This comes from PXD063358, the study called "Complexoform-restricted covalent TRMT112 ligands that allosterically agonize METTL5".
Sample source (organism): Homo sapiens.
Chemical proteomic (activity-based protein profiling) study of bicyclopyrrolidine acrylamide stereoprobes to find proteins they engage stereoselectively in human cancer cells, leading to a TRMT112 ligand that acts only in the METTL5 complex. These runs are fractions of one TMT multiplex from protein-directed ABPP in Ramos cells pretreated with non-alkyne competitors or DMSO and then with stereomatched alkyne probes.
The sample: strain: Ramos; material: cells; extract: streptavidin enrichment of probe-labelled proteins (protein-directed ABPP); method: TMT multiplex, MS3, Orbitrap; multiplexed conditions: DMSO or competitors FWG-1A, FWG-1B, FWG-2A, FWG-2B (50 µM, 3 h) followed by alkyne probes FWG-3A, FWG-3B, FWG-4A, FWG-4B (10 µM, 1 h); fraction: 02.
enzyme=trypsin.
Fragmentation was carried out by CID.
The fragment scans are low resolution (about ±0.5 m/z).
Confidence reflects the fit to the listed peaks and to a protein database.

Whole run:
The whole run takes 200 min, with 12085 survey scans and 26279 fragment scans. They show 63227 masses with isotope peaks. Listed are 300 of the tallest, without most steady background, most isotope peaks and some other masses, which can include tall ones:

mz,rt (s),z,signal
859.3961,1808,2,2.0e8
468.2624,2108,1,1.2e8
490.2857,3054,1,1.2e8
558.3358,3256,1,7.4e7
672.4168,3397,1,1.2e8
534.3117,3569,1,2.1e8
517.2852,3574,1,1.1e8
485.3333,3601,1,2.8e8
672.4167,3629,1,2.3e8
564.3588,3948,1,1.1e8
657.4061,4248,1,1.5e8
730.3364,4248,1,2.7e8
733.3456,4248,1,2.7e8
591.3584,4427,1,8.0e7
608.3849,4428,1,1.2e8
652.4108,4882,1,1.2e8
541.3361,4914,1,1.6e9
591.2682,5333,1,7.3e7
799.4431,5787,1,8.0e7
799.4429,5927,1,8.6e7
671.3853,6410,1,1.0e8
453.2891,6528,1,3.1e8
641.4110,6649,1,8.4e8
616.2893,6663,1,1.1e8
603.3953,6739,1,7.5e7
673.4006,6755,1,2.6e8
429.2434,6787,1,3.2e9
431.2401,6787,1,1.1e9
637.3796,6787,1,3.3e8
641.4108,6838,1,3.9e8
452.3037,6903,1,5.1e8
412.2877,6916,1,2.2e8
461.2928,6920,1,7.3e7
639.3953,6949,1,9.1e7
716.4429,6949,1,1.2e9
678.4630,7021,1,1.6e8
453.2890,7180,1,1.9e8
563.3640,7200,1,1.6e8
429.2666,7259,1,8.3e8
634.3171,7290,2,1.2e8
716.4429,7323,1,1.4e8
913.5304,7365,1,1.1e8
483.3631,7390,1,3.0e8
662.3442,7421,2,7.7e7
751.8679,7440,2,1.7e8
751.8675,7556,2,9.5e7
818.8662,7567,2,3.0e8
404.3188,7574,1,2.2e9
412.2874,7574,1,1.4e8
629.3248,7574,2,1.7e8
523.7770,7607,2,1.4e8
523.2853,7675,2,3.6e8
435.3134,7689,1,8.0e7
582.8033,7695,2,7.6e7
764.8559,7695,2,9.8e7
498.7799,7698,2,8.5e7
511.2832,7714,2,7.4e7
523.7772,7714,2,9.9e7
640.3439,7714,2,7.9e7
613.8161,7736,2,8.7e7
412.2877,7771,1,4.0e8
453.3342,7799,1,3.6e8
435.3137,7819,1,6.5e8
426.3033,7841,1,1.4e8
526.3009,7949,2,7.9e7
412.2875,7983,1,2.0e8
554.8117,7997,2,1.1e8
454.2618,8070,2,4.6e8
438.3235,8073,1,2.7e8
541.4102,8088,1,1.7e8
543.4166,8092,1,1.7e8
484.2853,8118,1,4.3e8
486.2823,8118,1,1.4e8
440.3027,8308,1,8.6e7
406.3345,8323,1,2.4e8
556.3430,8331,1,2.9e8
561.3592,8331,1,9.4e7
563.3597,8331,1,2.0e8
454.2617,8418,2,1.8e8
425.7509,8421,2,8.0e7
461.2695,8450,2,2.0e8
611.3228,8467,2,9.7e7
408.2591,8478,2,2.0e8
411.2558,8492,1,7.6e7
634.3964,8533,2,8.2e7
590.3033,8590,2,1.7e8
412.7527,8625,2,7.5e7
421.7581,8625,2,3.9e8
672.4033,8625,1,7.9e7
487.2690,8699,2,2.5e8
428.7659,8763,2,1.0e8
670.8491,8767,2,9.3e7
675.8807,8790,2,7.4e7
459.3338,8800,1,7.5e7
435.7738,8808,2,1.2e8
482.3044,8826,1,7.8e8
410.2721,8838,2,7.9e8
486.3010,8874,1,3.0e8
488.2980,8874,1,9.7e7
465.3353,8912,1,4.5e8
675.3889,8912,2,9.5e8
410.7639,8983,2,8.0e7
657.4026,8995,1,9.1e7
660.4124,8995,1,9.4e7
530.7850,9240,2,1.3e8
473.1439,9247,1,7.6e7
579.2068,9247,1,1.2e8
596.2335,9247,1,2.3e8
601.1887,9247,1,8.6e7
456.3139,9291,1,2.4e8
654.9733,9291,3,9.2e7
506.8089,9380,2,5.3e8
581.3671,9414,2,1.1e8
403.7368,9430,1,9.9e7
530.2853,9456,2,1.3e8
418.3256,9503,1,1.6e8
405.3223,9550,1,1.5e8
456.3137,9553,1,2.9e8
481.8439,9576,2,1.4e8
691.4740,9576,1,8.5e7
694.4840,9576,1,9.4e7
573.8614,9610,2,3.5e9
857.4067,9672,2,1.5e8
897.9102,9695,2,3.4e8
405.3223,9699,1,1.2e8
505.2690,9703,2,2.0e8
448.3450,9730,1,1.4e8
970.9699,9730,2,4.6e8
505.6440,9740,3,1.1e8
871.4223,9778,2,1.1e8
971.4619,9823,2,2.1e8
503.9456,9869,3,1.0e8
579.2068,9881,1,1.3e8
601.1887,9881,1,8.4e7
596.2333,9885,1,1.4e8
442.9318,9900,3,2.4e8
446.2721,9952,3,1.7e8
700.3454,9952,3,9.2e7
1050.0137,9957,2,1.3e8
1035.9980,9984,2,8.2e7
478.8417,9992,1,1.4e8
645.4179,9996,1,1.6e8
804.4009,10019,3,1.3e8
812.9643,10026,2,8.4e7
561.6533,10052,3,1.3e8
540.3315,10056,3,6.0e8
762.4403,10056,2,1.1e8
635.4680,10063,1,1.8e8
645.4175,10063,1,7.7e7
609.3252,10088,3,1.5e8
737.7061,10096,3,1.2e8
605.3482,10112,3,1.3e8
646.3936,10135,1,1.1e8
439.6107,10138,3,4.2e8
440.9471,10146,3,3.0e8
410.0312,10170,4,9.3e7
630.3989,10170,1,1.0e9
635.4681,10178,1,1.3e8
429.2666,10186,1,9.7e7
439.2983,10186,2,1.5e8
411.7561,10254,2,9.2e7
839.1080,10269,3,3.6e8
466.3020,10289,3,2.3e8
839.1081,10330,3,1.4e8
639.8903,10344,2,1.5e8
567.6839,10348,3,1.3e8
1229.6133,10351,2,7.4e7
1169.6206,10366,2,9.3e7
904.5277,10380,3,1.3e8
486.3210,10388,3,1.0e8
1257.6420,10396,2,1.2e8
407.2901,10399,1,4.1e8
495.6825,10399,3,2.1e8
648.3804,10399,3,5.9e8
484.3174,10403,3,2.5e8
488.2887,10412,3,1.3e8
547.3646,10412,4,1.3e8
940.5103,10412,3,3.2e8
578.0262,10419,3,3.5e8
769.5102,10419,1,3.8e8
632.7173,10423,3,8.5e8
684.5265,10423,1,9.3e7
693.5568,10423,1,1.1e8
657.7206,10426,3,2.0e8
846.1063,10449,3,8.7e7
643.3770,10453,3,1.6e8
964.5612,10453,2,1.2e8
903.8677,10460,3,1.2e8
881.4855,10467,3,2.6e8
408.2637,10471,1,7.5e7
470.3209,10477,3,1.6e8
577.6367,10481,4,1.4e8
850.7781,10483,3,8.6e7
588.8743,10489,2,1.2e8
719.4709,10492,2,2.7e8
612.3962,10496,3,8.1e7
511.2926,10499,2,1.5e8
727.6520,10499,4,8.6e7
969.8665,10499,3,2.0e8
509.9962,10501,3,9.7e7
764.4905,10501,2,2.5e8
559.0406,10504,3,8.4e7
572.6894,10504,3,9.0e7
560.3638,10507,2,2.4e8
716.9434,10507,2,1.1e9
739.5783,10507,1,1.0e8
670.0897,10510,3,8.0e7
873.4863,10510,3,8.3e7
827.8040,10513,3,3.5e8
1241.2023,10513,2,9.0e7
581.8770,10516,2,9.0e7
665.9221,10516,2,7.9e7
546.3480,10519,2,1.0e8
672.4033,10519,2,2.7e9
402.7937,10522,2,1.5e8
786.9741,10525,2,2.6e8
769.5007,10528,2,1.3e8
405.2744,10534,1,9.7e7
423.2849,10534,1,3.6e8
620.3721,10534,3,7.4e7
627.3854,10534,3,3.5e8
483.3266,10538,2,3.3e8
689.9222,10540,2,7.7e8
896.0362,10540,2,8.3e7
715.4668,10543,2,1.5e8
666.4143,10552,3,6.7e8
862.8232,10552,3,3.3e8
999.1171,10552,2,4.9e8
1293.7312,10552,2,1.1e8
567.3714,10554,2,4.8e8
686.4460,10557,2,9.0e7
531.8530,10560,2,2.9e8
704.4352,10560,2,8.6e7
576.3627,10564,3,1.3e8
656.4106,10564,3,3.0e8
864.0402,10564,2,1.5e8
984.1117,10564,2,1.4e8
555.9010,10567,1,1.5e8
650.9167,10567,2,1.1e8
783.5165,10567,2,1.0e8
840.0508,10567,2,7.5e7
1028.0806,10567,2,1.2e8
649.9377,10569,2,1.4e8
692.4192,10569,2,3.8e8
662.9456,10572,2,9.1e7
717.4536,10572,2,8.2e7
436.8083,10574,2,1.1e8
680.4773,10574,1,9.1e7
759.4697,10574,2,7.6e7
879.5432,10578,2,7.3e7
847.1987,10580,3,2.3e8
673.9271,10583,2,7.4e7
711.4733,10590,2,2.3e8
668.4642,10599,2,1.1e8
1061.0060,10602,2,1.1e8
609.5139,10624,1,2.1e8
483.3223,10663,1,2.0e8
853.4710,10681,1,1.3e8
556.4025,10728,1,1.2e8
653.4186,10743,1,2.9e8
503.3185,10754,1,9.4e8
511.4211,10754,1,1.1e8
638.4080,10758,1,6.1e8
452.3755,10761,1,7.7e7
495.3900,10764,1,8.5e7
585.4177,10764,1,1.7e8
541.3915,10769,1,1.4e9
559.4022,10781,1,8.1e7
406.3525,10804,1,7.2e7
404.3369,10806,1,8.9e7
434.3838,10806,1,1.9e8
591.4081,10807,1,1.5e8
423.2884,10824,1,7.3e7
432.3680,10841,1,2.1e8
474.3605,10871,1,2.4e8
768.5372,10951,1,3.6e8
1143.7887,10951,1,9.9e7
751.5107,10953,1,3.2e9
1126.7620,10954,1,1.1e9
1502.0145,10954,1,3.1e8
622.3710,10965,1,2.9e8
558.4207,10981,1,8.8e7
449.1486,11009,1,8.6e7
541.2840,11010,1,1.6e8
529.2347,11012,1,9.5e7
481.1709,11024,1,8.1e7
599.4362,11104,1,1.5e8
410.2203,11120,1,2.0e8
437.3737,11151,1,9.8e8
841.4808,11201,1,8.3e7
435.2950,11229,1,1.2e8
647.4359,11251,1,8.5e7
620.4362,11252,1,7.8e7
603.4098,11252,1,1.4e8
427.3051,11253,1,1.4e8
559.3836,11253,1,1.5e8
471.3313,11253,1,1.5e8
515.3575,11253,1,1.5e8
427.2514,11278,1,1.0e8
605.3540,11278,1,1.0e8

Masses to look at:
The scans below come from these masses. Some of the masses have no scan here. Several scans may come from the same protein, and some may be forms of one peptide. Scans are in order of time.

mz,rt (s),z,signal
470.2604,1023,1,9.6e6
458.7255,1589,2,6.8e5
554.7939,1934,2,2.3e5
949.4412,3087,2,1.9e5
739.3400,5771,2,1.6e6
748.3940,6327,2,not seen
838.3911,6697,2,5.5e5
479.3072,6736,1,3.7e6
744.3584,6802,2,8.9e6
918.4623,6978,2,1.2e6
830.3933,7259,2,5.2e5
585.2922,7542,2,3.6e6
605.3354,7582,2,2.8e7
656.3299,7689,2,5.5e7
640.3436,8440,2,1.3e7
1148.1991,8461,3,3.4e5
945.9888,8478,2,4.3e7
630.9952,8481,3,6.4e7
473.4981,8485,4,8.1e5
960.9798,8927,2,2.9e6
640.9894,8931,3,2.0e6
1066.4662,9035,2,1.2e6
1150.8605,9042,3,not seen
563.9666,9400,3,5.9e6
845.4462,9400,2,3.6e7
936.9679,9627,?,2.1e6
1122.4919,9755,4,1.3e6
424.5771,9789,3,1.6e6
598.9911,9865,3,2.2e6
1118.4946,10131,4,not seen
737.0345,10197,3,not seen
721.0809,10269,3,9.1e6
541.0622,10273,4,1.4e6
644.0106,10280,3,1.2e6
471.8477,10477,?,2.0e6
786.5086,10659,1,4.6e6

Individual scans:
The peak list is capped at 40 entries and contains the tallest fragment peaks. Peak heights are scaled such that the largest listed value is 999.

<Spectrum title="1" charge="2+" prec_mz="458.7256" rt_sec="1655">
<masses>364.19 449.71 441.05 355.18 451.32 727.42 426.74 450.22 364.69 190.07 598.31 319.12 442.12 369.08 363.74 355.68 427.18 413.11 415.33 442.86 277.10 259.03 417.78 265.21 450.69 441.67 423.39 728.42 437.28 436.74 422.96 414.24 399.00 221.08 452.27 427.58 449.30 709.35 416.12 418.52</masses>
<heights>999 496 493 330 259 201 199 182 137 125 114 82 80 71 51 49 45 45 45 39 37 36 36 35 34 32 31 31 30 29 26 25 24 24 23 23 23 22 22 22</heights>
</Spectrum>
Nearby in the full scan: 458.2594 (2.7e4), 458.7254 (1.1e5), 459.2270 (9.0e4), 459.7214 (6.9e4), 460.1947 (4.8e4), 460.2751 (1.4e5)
Peak identities: -
Best match: no peptide assigned

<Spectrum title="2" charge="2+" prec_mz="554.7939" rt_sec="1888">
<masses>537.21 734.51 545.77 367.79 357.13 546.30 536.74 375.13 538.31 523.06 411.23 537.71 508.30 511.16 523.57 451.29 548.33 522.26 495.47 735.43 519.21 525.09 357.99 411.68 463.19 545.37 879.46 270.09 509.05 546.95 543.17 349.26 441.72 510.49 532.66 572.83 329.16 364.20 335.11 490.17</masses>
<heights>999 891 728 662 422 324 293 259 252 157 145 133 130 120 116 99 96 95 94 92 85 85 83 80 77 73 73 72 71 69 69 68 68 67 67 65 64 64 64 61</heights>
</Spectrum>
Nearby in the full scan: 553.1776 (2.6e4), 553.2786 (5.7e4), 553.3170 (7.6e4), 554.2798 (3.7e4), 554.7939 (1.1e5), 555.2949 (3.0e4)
Peak identities: -
Best match: none found

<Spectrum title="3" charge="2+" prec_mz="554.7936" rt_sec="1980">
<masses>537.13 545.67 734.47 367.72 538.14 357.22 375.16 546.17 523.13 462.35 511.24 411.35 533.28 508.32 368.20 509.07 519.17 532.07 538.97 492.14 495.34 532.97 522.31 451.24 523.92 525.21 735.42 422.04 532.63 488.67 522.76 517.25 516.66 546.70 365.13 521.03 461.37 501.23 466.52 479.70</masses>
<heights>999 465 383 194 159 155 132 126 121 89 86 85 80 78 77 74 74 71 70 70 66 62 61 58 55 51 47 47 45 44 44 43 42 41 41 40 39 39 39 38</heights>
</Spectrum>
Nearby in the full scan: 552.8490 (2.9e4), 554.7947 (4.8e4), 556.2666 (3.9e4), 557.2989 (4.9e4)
Peak identities: -
Best match: unidentified

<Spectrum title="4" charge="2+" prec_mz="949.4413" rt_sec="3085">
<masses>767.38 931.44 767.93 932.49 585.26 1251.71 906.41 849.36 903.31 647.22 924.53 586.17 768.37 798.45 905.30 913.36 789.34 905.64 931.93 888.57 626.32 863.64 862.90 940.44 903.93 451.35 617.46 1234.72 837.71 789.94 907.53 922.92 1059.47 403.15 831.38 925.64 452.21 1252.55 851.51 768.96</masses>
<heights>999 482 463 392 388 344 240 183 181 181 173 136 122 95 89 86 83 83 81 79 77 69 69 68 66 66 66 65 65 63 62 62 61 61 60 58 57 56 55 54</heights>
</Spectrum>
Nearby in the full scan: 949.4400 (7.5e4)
Peak identities: 1251.71 [y9], 906.41 [y6-18], 647.22 [b5], 924.53 [y6], 798.45 [y12^2], 789.34 [y12-18^2], 626.32 [y9^2], 862.90 [y13^2], 940.44 [parent-18^2], 451.35 [y1], 617.46 [y9-18^2], 1234.72 [y9-17], 837.71 [y5], 925.64 [y6 isotope], 1252.55 [y9 isotope]
Best match: (ac)-MESQEPTESSQNGK(tmtpro) [highly likely, 90%]
Source protein: ADP-sugar pyrophosphatase (NUDT5, Q9UKK9)

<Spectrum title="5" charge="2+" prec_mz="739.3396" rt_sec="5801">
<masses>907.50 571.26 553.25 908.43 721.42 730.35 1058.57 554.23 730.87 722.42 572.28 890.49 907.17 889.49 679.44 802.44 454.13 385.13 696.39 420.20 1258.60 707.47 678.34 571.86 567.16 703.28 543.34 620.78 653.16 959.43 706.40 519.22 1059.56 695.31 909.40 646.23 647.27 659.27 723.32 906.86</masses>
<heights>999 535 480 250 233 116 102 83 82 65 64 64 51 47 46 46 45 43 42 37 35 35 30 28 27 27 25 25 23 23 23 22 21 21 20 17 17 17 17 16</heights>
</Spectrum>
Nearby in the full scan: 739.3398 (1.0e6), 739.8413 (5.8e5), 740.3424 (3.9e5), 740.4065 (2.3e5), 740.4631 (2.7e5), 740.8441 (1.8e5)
Peak identities: -
Best match: unidentified

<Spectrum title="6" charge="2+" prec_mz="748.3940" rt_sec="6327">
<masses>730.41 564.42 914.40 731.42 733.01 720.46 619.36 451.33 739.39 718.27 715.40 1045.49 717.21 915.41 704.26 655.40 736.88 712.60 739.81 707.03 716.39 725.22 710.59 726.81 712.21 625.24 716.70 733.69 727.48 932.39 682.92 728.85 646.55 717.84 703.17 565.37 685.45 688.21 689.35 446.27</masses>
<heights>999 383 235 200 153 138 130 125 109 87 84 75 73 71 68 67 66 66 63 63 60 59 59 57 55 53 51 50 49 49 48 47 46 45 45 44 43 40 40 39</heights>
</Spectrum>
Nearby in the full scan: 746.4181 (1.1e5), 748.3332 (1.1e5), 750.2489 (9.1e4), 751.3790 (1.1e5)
Peak identities: -
Best match: no confident match

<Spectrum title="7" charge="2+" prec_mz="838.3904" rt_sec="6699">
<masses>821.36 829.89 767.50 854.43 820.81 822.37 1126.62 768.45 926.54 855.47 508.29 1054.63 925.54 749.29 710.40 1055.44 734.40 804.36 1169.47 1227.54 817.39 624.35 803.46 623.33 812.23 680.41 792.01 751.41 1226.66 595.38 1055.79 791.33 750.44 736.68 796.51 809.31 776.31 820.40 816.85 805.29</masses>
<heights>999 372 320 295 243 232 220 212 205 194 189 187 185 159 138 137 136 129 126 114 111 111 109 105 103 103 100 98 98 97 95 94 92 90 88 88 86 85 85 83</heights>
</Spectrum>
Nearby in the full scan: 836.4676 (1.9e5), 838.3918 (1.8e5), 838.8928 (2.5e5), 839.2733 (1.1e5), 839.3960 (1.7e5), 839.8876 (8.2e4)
Peak identities: 829.89 [parent-18^2], 767.50 [y5], 854.43 [y6], 855.47 [y6 isotope], 508.29 [y2], 1054.63 [y8], 925.54 [y7], 710.40 [y4], 1055.44 [y8 isotope], 804.36 [b9-18], 623.33 [y3], 751.41 [b8], 1226.66 [y10], 805.29 [b9-18 isotope]
Best match: SGSM(ox)ATAEASGSDGK(tmtpro) [almost certain, 99%]
Source protein: Cytochrome b5 type B (CYB5B, O43169)

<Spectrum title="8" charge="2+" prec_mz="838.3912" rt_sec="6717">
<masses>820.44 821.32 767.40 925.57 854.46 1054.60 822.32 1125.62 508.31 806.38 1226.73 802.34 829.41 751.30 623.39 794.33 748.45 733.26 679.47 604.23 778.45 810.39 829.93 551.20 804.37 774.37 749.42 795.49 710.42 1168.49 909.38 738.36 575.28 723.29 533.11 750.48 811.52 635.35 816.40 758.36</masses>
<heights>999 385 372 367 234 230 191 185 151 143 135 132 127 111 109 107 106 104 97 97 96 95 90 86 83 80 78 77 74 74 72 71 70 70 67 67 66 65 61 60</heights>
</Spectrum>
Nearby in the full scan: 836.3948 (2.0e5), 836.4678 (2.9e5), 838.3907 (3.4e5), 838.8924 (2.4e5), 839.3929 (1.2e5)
Same precursor as scan 7 and at about the same time. The peaks in common include that scan's y2, y3, y4, y5, y6, y7, y8 and y10.
Peak identities: 767.40 [y5], 925.57 [y7], 854.46 [y6], 1054.60 [y8], 1125.62 [y9], 508.31 [y2], 1226.73 [y10], 829.41 [parent-18^2], 751.30 [b8], 623.39 [y3], 794.33 [a9], 733.26 [b8-18], 604.23 [b7-18], 551.20 [b6], 804.37 [b9-18], 710.42 [y4], 1168.49 [b13], 909.38 [b10], 723.29 [a8], 533.11 [b6-18]
Best match: SGSM(ox)ATAEASGSDGK(tmtpro) [almost certain, 99%]
Source protein: Cytochrome b5 type B (CYB5B, O43169)

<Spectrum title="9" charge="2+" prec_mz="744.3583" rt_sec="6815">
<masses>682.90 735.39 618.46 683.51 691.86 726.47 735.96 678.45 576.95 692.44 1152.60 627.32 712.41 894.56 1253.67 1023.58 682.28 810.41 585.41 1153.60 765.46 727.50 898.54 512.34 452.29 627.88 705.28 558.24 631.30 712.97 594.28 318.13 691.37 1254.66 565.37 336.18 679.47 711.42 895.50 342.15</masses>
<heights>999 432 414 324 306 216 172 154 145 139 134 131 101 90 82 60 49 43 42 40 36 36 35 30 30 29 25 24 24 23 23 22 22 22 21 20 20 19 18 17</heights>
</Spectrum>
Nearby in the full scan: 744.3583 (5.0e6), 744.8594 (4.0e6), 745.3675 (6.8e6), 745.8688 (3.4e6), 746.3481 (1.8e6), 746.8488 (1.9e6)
Peak identities: 735.39 [parent-18^2], 678.45 [b3], 1152.60 [b7], 894.56 [b5], 1253.67 [b8], 1023.58 [b6], 810.41 [y7], 1153.60 [b7 isotope], 765.46 [b4], 452.29 [b1], 705.28 [y6-18], 594.28 [y5], 318.13 [y3-18], 1254.66 [b8 isotope], 565.37 [b2], 336.18 [y3], 679.47 [b3 isotope], 895.50 [b5 isotope]
Best match: (tmtpro)-M(ox)LLSEEETES [almost certain, 99%]
Source protein: Multifunctional methyltransferase subunit TRM112-like protein (TRMT112, Q9UI30)

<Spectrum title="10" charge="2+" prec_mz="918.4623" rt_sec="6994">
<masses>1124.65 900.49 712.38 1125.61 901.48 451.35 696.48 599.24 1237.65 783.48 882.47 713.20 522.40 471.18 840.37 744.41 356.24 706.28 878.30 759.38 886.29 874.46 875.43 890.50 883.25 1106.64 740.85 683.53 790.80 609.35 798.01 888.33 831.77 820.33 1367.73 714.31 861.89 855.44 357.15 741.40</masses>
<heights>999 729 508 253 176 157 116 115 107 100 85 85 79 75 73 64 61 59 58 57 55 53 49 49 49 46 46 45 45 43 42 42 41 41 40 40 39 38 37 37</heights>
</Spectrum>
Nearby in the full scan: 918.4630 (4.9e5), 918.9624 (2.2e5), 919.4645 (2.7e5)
Peak identities: 1124.65 [y8], 712.38 [b6], 1125.61 [y8 isotope], 451.35 [y1], 696.48 [y4], 599.24 [b5], 1237.65 [y9], 783.48 [y5], 713.20 [b6 isotope], 522.40 [y2], 471.18 [b4], 356.24 [b3], 1106.64 [y8-18], 740.85 [y11^2], 683.53 [y10^2], 609.35 [y3], 1367.73 [b13-18], 861.89 [y13^2]
Best match: (ac)-AELDQLPDESSSAK(tmtpro) [almost certain, 99%]
Source protein: Protein lin-9 homolog (LIN9, Q5TKA1)

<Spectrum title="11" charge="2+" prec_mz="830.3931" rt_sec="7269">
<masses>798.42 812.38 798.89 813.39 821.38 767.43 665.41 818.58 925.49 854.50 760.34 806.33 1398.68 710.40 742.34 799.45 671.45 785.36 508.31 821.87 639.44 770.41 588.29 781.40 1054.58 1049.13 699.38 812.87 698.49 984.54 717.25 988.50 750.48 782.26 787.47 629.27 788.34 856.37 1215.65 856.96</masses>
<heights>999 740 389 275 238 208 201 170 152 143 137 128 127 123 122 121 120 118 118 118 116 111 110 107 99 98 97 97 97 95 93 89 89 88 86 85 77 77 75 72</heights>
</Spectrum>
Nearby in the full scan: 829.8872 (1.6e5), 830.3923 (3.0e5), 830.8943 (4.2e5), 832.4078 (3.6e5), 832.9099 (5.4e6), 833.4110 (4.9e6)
Relative to scan 7, the neutral mass is about 15.99 Da lighter. The peaks in common include scan 7's y2, y4, y5, y6, y7 and y8.
Peak identities: 821.38 [parent-18^2], 767.43 [y5], 925.49 [y7], 854.50 [y6], 806.33 [b9], 710.40 [y4], 508.31 [y2], 588.29 [b7-18], 1054.58 [y8], 717.25 [b8-18], 750.48 [y5-17]
Best match: SGSMATAEASGSDGK(tmtpro) [highly likely, 90%]
Source protein: Cytochrome b5 type B (CYB5B, O43169)

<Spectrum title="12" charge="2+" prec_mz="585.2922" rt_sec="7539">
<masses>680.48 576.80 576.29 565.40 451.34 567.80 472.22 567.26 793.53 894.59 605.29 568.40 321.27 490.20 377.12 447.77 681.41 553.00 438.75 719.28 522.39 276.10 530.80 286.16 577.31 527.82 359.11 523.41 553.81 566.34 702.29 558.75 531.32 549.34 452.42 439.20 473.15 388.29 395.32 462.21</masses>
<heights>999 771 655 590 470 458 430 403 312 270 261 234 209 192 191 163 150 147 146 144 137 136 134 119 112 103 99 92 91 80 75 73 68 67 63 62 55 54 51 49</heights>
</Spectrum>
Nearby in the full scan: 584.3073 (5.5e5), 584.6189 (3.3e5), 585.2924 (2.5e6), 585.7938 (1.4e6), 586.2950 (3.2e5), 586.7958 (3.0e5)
Peak identities: 680.48 [y3], 576.29 [parent-18^2], 565.40 [y2], 451.34 [y1], 472.22 [b4-18], 793.53 [y4], 894.59 [y5], 605.29 [b5], 490.20 [b4], 377.12 [b3], 447.77 [y5^2], 681.41 [y3 isotope], 719.28 [b6], 276.10 [b2], 527.82 [y6^2], 359.11 [b3-18], 566.34 [y2 isotope], 702.29 [b6-17], 452.42 [y1 isotope], 473.15 [b4-18 isotope], 388.29 [y4-18^2], 462.21 [a4]
Best match: DC(cam)TLDNK(tmtpro) [almost certain, 99%]
Source protein: Protein-tyrosine kinase 2-beta (PTK2B, Q14289)

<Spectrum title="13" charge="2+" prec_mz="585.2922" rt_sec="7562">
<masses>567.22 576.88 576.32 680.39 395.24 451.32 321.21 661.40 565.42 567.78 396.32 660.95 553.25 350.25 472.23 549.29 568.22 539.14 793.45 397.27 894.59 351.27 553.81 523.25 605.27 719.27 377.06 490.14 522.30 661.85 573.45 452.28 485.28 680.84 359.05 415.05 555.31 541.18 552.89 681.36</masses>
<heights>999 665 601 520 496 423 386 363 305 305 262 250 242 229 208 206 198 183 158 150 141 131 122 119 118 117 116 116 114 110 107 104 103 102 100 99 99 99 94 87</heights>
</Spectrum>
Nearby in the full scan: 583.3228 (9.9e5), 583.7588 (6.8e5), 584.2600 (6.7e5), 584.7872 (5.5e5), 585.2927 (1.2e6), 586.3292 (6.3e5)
Same precursor as scan 12 and at about the same time. The peaks in common include scan 12's b4, b5, b6, y1, y2, y3, y4 and y5.
Peak identities: 576.32 [parent-18^2], 680.39 [y3], 451.32 [y1], 565.42 [y2], 472.23 [b4-18], 793.45 [y4], 894.59 [y5], 605.27 [b5], 719.27 [b6], 377.06 [b3], 490.14 [b4], 452.28 [y1 isotope], 359.05 [b3-18]
Best match: DC(cam)TLDNK(tmtpro) [almost certain, 99%]
Source protein: Protein-tyrosine kinase 2-beta (PTK2B, Q14289)

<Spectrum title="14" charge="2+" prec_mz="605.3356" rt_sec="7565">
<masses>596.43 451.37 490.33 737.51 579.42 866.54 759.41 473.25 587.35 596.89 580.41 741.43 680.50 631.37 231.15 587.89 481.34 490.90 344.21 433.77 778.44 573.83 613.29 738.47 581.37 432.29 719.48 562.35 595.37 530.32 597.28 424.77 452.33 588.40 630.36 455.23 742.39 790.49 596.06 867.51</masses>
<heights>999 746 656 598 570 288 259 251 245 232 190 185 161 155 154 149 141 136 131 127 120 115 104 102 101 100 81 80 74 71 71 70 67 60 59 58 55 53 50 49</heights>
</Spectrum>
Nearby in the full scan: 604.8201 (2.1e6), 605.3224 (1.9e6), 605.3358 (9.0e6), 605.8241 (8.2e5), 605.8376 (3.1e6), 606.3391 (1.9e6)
Peak identities: 596.43 [parent-18^2], 451.37 [y1], 490.33 [y6^2], 737.51 [y4], 579.42 [y2], 866.54 [y5], 759.41 [b7], 473.25 [b4], 580.41 [y2 isotope], 741.43 [b7-18], 680.50 [y3], 631.37 [b6], 231.15 [b2], 344.21 [b3], 433.77 [y5^2], 613.29 [b6-18], 738.47 [y4 isotope], 719.48 [y4-18], 562.35 [y2-17], 530.32 [b5], 424.77 [y5-18^2], 452.33 [y1 isotope], 455.23 [b4-18], 867.51 [y5 isotope]
Best match: TEIEGTQK(tmtpro) [almost certain, 99%]
Source protein: Protein-tyrosine kinase 2-beta (PTK2B, Q14289)

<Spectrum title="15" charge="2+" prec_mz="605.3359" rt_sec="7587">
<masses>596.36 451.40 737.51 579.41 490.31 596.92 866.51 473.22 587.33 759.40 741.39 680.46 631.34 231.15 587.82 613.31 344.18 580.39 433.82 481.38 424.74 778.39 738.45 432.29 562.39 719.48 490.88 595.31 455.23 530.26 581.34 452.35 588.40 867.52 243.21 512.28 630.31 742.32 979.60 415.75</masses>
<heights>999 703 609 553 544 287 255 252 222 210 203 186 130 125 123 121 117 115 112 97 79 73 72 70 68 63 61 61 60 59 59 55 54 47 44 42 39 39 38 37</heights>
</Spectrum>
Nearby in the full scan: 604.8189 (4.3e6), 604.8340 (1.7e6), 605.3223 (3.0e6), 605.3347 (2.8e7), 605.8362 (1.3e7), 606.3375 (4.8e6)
Same precursor as scan 14 and at about the same time. The peaks in common include that scan's b7, y1, y2, y3, y4, y5, y5^2 and y6^2.
Peak identities: 596.36 [parent-18^2], 451.40 [y1], 737.51 [y4], 579.41 [y2], 490.31 [y6^2], 866.51 [y5], 473.22 [b4], 759.40 [b7], 741.39 [b7-18], 680.46 [y3], 631.34 [b6], 231.15 [b2], 613.31 [b6-18], 344.18 [b3], 580.39 [y2 isotope], 433.82 [y5^2], 481.38 [y6-18^2], 424.74 [y5-18^2], 738.45 [y4 isotope], 562.39 [y2-17], 719.48 [y4-18], 455.23 [b4-18], 530.26 [b5], 452.35 [y1 isotope], 867.52 [y5 isotope], 512.28 [b5-18], 979.60 [y6]
Best match: TEIEGTQK(tmtpro) [almost certain, 99%]
Source protein: Protein-tyrosine kinase 2-beta (PTK2B, Q14289)

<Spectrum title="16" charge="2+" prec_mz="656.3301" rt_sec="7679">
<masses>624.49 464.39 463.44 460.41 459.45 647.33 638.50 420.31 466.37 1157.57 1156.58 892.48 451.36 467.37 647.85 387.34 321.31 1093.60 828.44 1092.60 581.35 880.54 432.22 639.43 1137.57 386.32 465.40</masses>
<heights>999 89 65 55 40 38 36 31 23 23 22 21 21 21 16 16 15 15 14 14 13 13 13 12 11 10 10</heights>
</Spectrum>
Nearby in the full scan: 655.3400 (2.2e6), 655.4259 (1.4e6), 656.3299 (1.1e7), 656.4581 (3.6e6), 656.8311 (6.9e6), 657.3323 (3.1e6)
Peak identities: 647.33 [parent-18^2], 420.31 [b1], 892.48 [y7], 880.54 [b5], 432.22 [y3], 1137.57 [b7]
Best match: (tmtpro)-DIAM(ox)EQER [highly likely, 90%]
Source protein: Protein-tyrosine kinase 2-beta (PTK2B, Q14289)

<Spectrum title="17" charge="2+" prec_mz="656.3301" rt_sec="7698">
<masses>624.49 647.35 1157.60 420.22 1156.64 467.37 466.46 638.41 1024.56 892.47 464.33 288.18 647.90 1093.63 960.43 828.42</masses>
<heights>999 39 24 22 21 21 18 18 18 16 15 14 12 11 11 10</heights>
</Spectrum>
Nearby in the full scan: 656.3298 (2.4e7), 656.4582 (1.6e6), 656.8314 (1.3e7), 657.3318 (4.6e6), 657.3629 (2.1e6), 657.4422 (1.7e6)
Peak identities: 647.35 [parent-18^2], 420.22 [b1]
Best match: (tmtpro)-DIAM(ox)EQER [about even, 60%]
Source protein: Protein-tyrosine kinase 2-beta (PTK2B, Q14289), if the peptide is right

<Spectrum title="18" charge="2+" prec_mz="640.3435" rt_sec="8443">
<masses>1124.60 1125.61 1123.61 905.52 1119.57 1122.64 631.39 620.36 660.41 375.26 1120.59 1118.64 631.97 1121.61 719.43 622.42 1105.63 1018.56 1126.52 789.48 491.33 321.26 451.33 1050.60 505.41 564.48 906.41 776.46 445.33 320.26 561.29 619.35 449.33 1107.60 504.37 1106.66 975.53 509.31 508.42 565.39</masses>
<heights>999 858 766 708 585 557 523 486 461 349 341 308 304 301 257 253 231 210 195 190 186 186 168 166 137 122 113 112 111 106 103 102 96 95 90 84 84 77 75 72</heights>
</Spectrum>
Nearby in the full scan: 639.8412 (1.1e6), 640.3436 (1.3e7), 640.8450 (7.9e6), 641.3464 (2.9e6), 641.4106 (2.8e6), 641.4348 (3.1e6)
Peak identities: 905.52 [b6], 631.39 [parent-18^2], 620.36 [b3], 660.41 [y6], 375.26 [y3], 719.43 [b4], 1105.63 [b8], 1018.56 [b7], 789.48 [y7], 491.33 [b2], 906.41 [b6 isotope], 776.46 [b5], 561.29 [y5], 504.37 [y4], 1106.66 [b8 isotope]
Best match: (tmtpro)-GEEVGELSR [almost certain, 99%]
Source protein: 2',3'-cyclic-nucleotide 3'-phosphodiesterase (CNP, P09543)

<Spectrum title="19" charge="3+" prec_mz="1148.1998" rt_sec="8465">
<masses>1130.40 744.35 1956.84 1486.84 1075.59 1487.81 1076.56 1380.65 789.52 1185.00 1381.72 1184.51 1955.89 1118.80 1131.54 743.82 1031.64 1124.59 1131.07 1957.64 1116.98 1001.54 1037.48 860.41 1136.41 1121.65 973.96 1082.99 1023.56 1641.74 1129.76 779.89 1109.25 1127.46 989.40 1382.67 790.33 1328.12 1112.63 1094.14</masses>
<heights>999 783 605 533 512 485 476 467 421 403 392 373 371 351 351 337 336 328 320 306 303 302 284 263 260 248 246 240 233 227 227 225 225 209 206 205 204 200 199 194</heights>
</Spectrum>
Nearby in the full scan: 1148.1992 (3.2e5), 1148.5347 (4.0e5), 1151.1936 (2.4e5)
Peak identities: 744.35 [y14^2], 1486.84 [y14], 1075.59 [y10], 1487.81 [y14 isotope], 1380.65 [b10], 789.52 [y7], 1381.72 [b10 isotope], 1184.51 [b19^2], 1955.89 [b15], 1118.80 [b18-18^2], 1031.64 [y19^2], 1037.48 [b7], 860.41 [y8], 1129.76 [y21-18^2], 779.89 [y15^2], 1127.46 [b18^2], 790.33 [y7 isotope]
Best match: (tmtpro)-SGEDESQEDVLM(ox)DEAPSNLSQASTLQANR picked at isotope +1 [more likely than not, 80%]; else (tmtpro)-SGEDESQEDVLM(ox)DEAPSNLSQ(deam)ASTLQANR [less likely, 5%]
Deamidation and a 13C precursor both add about 1 Da.
Source protein: E3 ubiquitin-protein ligase HUWE1 (HUWE1, Q7Z6Z7)

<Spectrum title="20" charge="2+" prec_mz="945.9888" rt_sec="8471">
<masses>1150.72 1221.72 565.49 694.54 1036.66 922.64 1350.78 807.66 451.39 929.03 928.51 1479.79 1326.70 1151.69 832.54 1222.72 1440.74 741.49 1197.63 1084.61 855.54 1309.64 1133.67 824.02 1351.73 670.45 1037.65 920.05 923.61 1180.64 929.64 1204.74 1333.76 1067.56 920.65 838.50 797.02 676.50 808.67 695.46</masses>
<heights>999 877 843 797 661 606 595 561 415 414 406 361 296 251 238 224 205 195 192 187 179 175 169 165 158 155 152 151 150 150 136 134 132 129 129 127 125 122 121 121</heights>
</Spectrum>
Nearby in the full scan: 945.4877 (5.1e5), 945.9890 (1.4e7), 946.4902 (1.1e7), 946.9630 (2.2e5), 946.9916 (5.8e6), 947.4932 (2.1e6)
Peak identities: 1150.72 [y7], 1221.72 [y8], 565.49 [y2], 694.54 [y3], 1036.66 [y6], 922.64 [y5], 1350.78 [y9], 807.66 [y4], 451.39 [y1], 1479.79 [y10], 1326.70 [b12], 1151.69 [y7 isotope], 832.54 [y12^2], 1222.72 [y8 isotope], 1440.74 [b13], 741.49 [b7], 1197.63 [b11], 1084.61 [b10], 855.54 [b8], 1309.64 [b12-17], 1133.67 [y7-17], 1351.73 [y9 isotope], 670.45 [b6], 1037.65 [y6 isotope], 923.61 [y5 isotope], 1180.64 [b11-17], 1204.74 [y8-17], 1333.76 [y9-17], 1067.56 [b10-17], 838.50 [b8-17], 797.02 [y11^2], 676.50 [y3-18], 808.67 [y4 isotope], 695.46 [y3 isotope]
Best match: VQALEEANNDLENK(tmtpro) [almost certain, 99%]
Source protein: Keratin, type I cytoskeletal 9 (KRT9, P35527) (or a close relative), a common contaminant

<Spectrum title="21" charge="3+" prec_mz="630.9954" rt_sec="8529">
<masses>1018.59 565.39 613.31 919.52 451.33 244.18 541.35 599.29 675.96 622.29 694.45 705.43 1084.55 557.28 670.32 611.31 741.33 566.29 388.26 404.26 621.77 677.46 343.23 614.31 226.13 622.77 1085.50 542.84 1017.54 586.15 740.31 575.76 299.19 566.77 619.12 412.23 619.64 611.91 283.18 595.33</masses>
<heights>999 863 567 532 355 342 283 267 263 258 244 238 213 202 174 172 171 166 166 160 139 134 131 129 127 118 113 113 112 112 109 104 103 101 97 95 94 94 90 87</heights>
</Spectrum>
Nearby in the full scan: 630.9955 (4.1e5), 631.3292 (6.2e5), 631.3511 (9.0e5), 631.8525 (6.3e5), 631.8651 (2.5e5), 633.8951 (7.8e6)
Same neutral mass as scan 20, at another charge. The peaks in common include scan 20's b6, b7, b10, y1, y2 and y3.
Peak identities: 1018.59 [y6-18], 565.39 [y2], 451.33 [y1], 541.35 [b5], 599.29 [b11^2], 675.96 [y9^2], 694.45 [y3], 1084.55 [b10], 670.32 [b6], 611.31 [y8^2], 741.33 [b7], 566.29 [y2 isotope], 404.26 [y4^2], 1085.50 [b10 isotope], 542.84 [b10^2], 740.31 [y10^2], 575.76 [y7^2], 299.19 [b3], 412.23 [b4], 283.18 [y2^2]
Best match: VQALEEANNDLENK(tmtpro) [almost certain, 99%]
Source protein: Keratin, type I cytoskeletal 9 (KRT9, P35527) (or a close relative), a common contaminant

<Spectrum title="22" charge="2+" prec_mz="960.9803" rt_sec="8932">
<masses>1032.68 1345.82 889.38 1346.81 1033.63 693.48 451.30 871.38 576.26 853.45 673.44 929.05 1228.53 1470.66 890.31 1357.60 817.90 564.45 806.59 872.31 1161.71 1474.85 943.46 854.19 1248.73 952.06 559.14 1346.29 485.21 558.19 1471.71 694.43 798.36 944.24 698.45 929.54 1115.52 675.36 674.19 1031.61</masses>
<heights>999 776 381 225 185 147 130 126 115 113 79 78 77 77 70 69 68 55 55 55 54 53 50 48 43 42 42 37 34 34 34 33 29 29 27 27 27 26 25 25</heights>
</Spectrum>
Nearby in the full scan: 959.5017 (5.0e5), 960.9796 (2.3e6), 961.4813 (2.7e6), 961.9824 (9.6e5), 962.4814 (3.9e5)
Peak identities: 1032.68 [y6], 1345.82 [y9], 889.38 [b8], 1033.63 [y6 isotope], 693.48 [y3], 451.30 [y1], 871.38 [b8-18], 576.26 [b5], 853.45 [y12^2], 1228.53 [b11], 1470.66 [b13], 890.31 [b8 isotope], 1357.60 [b12], 817.90 [y11^2], 564.45 [y2], 806.59 [y4], 1161.71 [y7], 1474.85 [y10], 1248.73 [y8], 952.06 [parent-18^2], 559.14 [b5-17], 558.19 [b5-18], 1471.71 [b13 isotope], 694.43 [y3 isotope], 1115.52 [b10]
Best match: SQAC(cam)EPSEPEIEIK(tmtpro) [almost certain, 99%]
Source protein: DNA (cytosine-5)-methyltransferase 1 (DNMT1, P26358)

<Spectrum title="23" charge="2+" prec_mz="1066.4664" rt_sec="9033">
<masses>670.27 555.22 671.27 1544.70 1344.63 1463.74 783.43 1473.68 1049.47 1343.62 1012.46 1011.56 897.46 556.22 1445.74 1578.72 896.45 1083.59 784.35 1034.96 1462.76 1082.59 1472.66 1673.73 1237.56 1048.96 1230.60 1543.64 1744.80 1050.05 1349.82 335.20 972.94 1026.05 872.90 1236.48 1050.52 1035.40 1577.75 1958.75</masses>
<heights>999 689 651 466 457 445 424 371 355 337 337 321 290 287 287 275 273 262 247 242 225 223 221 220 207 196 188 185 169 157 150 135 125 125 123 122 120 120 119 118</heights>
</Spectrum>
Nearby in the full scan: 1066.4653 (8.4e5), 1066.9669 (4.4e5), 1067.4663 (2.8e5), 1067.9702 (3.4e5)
Peak identities: 670.27 [y5], 555.22 [y4], 783.43 [y6], 1343.62 [y11], 1011.56 [y8], 556.22 [y4 isotope], 1445.74 [b14-17], 896.45 [y7], 784.35 [y6 isotope], 1462.76 [b14], 1082.59 [y9], 1472.66 [y12], 1543.64 [y13], 1349.82 [b13], 335.20 [y2], 1236.48 [b12], 1050.52 [b10], 1577.75 [b15]
Best match: TSSLAEAENM(ox)ADLIDGYC(cam)R [almost certain, 99%]
Source protein: Protein-tyrosine kinase 2-beta (PTK2B, Q14289)

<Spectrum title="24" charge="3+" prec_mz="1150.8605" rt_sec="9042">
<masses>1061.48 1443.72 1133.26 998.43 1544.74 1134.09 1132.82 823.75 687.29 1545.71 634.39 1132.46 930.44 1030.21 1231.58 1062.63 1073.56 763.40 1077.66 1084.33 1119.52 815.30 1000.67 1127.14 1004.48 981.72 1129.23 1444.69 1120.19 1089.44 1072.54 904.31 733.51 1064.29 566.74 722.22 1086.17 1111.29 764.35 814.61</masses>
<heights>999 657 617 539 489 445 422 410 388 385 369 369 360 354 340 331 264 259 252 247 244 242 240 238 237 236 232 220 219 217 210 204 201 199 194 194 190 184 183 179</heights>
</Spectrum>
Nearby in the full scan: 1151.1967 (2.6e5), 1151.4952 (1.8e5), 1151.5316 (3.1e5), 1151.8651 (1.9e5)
Peak identities: 1061.48 [b7], 1443.72 [y12], 1544.74 [y13], 687.29 [y5], 1545.71 [y13 isotope], 634.39 [b3], 1132.46 [y9], 930.44 [y7], 1231.58 [y10], 1062.63 [b7 isotope], 1073.56 [y20-18^2], 763.40 [b4], 1004.48 [b17^2], 1444.69 [y12 isotope], 904.31 [b15^2], 566.74 [y9^2], 722.22 [y20^3 or y12^2]
Best match: (tmtpro)-TVEEPSNPEASSSTSVTPDVSDNEPDHYR [highly likely, 90%]
Source protein: Phosphatidylinositol 3,4,5-trisphosphate 3-phosphatase and dual-specificity protein phosphatase PTEN (PTEN, P60484)

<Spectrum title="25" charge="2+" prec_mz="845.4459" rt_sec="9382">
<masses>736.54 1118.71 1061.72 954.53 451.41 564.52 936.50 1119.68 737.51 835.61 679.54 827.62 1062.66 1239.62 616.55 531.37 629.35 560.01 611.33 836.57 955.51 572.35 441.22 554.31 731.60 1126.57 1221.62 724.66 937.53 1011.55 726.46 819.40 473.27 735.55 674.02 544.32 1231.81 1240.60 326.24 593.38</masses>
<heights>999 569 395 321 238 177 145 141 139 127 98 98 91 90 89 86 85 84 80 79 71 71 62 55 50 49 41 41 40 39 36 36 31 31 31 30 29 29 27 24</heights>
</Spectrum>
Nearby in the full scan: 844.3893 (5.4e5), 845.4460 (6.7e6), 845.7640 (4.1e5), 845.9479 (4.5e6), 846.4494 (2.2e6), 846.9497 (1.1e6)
Peak identities: 736.54 [y4], 1118.71 [y8], 1061.72 [y7], 954.53 [b9], 451.41 [y1], 564.52 [y2], 936.50 [b9-18], 1119.68 [y8 isotope], 737.51 [y4 isotope], 835.61 [y5], 679.54 [y3], 1062.66 [y7 isotope], 1239.62 [b12], 616.55 [y9^2], 531.37 [y7^2], 629.35 [b6], 560.01 [y8^2], 611.33 [b6-18], 955.51 [b9 isotope], 572.35 [b5], 441.22 [b4-18], 554.31 [b5-18], 731.60 [y11^2], 1126.57 [b11], 1221.62 [b12-18], 1011.55 [b10], 726.46 [b7], 674.02 [y10^2], 544.32 [a5], 1231.81 [y9], 1240.60 [b12 isotope], 326.24 [b3-18]
Best match: EVDDLGPEVGDIK(tmtpro) [almost certain, 99%]
Source protein: ATP-dependent RNA helicase DHX15 (DHX15, O43143)

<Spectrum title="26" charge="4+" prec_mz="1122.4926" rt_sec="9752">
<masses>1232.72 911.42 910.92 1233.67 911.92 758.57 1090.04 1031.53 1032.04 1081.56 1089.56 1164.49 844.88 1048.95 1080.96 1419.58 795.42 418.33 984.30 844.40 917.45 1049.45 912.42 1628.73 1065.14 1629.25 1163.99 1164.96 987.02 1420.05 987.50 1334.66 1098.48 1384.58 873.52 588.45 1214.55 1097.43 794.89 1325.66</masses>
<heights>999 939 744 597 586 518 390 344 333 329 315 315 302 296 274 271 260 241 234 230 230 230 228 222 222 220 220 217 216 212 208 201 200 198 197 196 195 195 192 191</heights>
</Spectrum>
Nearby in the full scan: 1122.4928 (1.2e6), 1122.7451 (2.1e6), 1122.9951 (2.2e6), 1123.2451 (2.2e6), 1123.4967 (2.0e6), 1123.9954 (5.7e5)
Peak identities: 1232.72 [b9], 910.92 [y16^2], 1233.67 [b9 isotope], 758.57 [b5], 1031.53 [b18^2], 1048.95 [y18^2], 1080.96 [b19^2], 418.33 [b1], 1629.25 [b29-18^2], 1163.99 [y20^2], 1384.58 [y12], 873.52 [b6], 588.45 [b3], 1214.55 [b9-18], 1097.43 [y9]
Best match: (tmtpro)-LGLGIDEDDPTADDTSAAVTEEM(ox)PPLEGDDDTSRM(ox)EEVD [highly likely, 90%]
Source protein: Heat shock protein HSP 90-alpha (HSP90AA1, P07900)

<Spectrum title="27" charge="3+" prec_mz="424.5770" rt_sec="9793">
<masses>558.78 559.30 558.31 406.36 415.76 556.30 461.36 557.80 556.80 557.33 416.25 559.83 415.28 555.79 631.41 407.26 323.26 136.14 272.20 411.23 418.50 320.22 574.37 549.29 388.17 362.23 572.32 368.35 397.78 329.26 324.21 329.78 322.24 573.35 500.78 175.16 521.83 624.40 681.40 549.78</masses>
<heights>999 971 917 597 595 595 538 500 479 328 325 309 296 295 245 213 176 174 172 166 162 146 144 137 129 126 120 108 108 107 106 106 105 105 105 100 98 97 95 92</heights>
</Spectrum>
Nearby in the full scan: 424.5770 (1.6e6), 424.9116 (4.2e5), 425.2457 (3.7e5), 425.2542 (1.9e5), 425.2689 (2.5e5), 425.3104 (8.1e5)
Peak identities: 406.36 [y6^2], 461.36 [b2], 136.14 [immonium Y], 272.20 [y2], 411.23 [y3-17], 549.29 [b7^2], 362.23 [b1], 500.78 [b6^2], 175.16 [y1], 624.40 [b3], 681.40 [b4]
Best match: (tmtpro)-GVYGYRPR [almost certain, 99%]
Source protein: 2-oxoadipate dehydrogenase complex component E1 (DHTKD1, Q96HY7)

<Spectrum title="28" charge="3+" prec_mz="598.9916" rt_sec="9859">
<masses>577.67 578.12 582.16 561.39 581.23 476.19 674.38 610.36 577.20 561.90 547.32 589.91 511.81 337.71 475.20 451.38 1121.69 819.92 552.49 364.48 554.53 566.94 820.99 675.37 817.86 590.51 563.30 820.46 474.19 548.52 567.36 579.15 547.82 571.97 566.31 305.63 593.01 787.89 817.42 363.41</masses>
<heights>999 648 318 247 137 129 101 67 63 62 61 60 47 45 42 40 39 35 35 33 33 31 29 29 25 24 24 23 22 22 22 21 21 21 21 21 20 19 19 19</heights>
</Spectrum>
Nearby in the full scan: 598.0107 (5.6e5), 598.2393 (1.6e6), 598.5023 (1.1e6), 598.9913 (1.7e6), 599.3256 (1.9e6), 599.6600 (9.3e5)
Peak identities: 577.67 [y5], 561.39 [y11^2 or b9^2], 674.38 [y6 or b4], 547.32 [a3], 511.81 [b8^2]
Best match: (tmtpro)-RGGVSGFGVPPASM(ox)R [highly likely, 85%]
Source protein: Derlin-1 (DERL1, Q9BUN8)

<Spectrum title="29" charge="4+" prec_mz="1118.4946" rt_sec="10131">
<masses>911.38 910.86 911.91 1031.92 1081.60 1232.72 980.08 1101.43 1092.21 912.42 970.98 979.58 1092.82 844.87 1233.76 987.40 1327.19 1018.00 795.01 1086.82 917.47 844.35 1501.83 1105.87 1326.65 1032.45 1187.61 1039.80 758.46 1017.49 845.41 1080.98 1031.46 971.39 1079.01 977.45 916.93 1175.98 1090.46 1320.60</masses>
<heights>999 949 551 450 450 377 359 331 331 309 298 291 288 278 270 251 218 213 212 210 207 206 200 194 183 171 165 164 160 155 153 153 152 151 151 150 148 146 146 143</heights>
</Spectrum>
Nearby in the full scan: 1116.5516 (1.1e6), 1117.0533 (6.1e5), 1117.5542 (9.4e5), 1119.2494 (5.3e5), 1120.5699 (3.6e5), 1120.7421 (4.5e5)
Against scan 26, this peptide measures about 15.99 Da lighter. The peaks in common include that scan's b5, b9, b19^2 and y16^2.
Peak identities: 910.86 [y16^2], 1232.72 [b9], 1233.76 [b9 isotope], 1501.83 [b12], 1105.87 [y19^2], 758.46 [b5], 1080.98 [b19^2]
Best match: (tmtpro)-LGLGIDEDDPTADDTSAAVTEEMPPLEGDDDTSRM(ox)EEVD [about even, 50%]; else (tmtpro)-LGLGIDEDDPTADDTSAAVTEEM(ox)PPLEGDDDTSRMEEVD [less likely, 5%]
The fragments leave the site open.
Source protein: Heat shock protein HSP 90-alpha (HSP90AA1, P07900), if the peptide is right

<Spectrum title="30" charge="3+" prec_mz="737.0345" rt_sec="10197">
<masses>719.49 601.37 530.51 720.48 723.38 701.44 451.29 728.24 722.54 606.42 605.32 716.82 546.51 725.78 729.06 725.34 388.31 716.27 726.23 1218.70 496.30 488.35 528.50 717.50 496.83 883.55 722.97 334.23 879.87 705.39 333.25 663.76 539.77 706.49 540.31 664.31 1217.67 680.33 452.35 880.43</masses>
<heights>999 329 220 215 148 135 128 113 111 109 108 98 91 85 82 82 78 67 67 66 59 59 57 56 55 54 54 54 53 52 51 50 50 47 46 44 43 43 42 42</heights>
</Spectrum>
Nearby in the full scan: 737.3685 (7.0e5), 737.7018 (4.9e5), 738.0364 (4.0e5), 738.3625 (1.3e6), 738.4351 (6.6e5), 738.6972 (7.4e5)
Peak identities: 723.38 [y7], 606.42 [y12^2], 883.55 [y8], 705.39 [y7-18], 663.76 [b9^2]
Best match: (tmtpro)-IC(cam)SWM(ox)GTGLC(cam)PGPLSPR [highly likely, 90%]
Source protein: ATPase family AAA domain-containing protein 3B (ATAD3B, Q5T9A4)

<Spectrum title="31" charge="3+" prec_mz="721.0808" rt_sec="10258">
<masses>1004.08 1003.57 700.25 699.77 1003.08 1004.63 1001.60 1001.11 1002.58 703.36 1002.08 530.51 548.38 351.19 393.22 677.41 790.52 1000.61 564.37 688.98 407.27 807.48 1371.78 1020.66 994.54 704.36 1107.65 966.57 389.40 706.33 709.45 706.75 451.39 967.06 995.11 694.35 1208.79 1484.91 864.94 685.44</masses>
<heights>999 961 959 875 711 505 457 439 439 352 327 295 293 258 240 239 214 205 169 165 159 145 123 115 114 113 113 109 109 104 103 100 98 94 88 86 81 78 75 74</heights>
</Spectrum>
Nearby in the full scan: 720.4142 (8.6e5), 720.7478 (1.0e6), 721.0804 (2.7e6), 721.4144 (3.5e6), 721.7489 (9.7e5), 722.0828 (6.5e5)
Peak identities: 1003.57 [y7-17], 548.38 [y2], 677.41 [b4], 790.52 [b5], 564.37 [b3], 807.48 [b13^2], 1371.78 [y10], 1020.66 [y7], 1107.65 [y8], 451.39 [y1], 1208.79 [y9], 1484.91 [y11], 864.94 [y13^2]
Best match: (tmtpro)-GAMIIYTSGTTGRPK(tmtpro) [almost certain, 99%]
Source protein: Malonate--CoA ligase ACSF3, mitochondrial (ACSF3, Q4G176)

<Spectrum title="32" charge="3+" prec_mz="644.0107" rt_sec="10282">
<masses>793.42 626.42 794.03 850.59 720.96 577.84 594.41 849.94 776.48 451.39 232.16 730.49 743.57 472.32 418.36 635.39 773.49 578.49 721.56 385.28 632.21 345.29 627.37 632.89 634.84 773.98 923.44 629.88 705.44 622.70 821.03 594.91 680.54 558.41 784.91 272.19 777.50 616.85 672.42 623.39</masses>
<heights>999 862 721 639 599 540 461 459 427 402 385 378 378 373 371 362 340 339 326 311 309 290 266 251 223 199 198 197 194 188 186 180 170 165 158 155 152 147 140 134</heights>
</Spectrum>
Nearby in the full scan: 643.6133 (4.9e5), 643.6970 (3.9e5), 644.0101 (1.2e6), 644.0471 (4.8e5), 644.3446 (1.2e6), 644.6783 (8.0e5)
Peak identities: 793.42 [b11^2], 577.84 [b7^2], 849.94 [b12^2], 776.48 [y7], 232.16 [y2], 730.49 [b4], 418.36 [b1], 345.29 [y3], 923.44 [y8], 705.44 [y6], 558.41 [y5], 777.50 [y7 isotope]
Best match: (tmtpro)-LPSQYNFAM(ox)NVLGR [highly likely, 90%]
Source protein: Nuclear pore membrane glycoprotein 210 (NUP210, Q8TEM1)

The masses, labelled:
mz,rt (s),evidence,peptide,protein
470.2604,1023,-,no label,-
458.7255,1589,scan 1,no label,-
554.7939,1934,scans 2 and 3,no label,-
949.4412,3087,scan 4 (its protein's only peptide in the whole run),(ac)-MESQEPTESSQNGK(tmtpro),NUDT5 (rests on one peptide)
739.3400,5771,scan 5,no label,-
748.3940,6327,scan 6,no label,-
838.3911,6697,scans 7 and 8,SGSM(ox)ATAEASGSDGK(tmtpro),CYB5B
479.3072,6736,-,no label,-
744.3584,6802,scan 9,(tmtpro)-M(ox)LLSEEETES,TRMT112
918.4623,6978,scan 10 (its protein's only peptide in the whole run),(ac)-AELDQLPDESSSAK(tmtpro),LIN9 (rests on one peptide)
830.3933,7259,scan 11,SGSMATAEASGSDGK(tmtpro),CYB5B
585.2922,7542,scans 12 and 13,DC(cam)TLDNK(tmtpro),PTK2B
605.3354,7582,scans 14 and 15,TEIEGTQK(tmtpro),PTK2B
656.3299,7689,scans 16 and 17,(tmtpro)-DIAM(ox)EQER,PTK2B
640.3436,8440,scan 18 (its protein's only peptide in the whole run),(tmtpro)-GEEVGELSR,CNP (rests on one peptide)
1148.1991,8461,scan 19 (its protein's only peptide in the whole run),(tmtpro)-SGEDESQEDVLM(ox)DEAPSNLSQASTLQANR picked at isotope +1 (uncertain),HUWE1 (rests on one peptide)
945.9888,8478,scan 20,VQALEEANNDLENK(tmtpro),"KRT9 (or a close relative), a contaminant"
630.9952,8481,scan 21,VQALEEANNDLENK(tmtpro),"KRT9 (or a close relative), a contaminant"
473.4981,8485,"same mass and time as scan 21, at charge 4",VQALEEANNDLENK(tmtpro),"KRT9 (or a close relative), a contaminant"
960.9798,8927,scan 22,SQAC(cam)EPSEPEIEIK(tmtpro),DNMT1
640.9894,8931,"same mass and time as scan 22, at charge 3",SQAC(cam)EPSEPEIEIK(tmtpro),DNMT1
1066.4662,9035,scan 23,TSSLAEAENM(ox)ADLIDGYC(cam)R,PTK2B
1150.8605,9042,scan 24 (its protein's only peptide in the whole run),(tmtpro)-TVEEPSNPEASSSTSVTPDVSDNEPDHYR,PTEN (rests on one peptide)
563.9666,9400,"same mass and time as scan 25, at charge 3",EVDDLGPEVGDIK(tmtpro),DHX15
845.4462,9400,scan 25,EVDDLGPEVGDIK(tmtpro),DHX15
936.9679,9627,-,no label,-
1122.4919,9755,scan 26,(tmtpro)-LGLGIDEDDPTADDTSAAVTEEM(ox)PPLEGDDDTSRM(ox)EEVD,HSP90AA1
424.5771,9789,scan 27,(tmtpro)-GVYGYRPR,DHTKD1
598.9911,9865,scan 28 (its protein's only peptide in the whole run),(tmtpro)-RGGVSGFGVPPASM(ox)R,DERL1 (rests on one peptide)
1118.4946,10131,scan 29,(tmtpro)-LGLGIDEDDPTADDTSAAVTEEMPPLEGDDDTSRM(ox)EEVD (uncertain),"HSP90AA1, if the peptide is right"
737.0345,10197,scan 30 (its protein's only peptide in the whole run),(tmtpro)-IC(cam)SWM(ox)GTGLC(cam)PGPLSPR,ATAD3B (rests on one peptide)
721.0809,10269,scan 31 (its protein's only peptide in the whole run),(tmtpro)-GAMIIYTSGTTGRPK(tmtpro),ACSF3 (rests on one peptide)
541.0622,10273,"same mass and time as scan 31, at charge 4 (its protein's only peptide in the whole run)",(tmtpro)-GAMIIYTSGTTGRPK(tmtpro),ACSF3 (rests on one peptide)
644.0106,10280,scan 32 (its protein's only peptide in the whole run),(tmtpro)-LPSQYNFAM(ox)NVLGR,NUP210 (rests on one peptide)
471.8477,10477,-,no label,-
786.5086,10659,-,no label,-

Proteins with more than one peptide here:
- Scans 12, 13, 14, 15, 16 and 23: 4 peptides of Protein-tyrosine kinase 2-beta (PTK2B, Q14289). These scans cover residues 335-353, 462-468, 688-695 and 937-944 of its 1009 residues. Scan 17 may belong here too.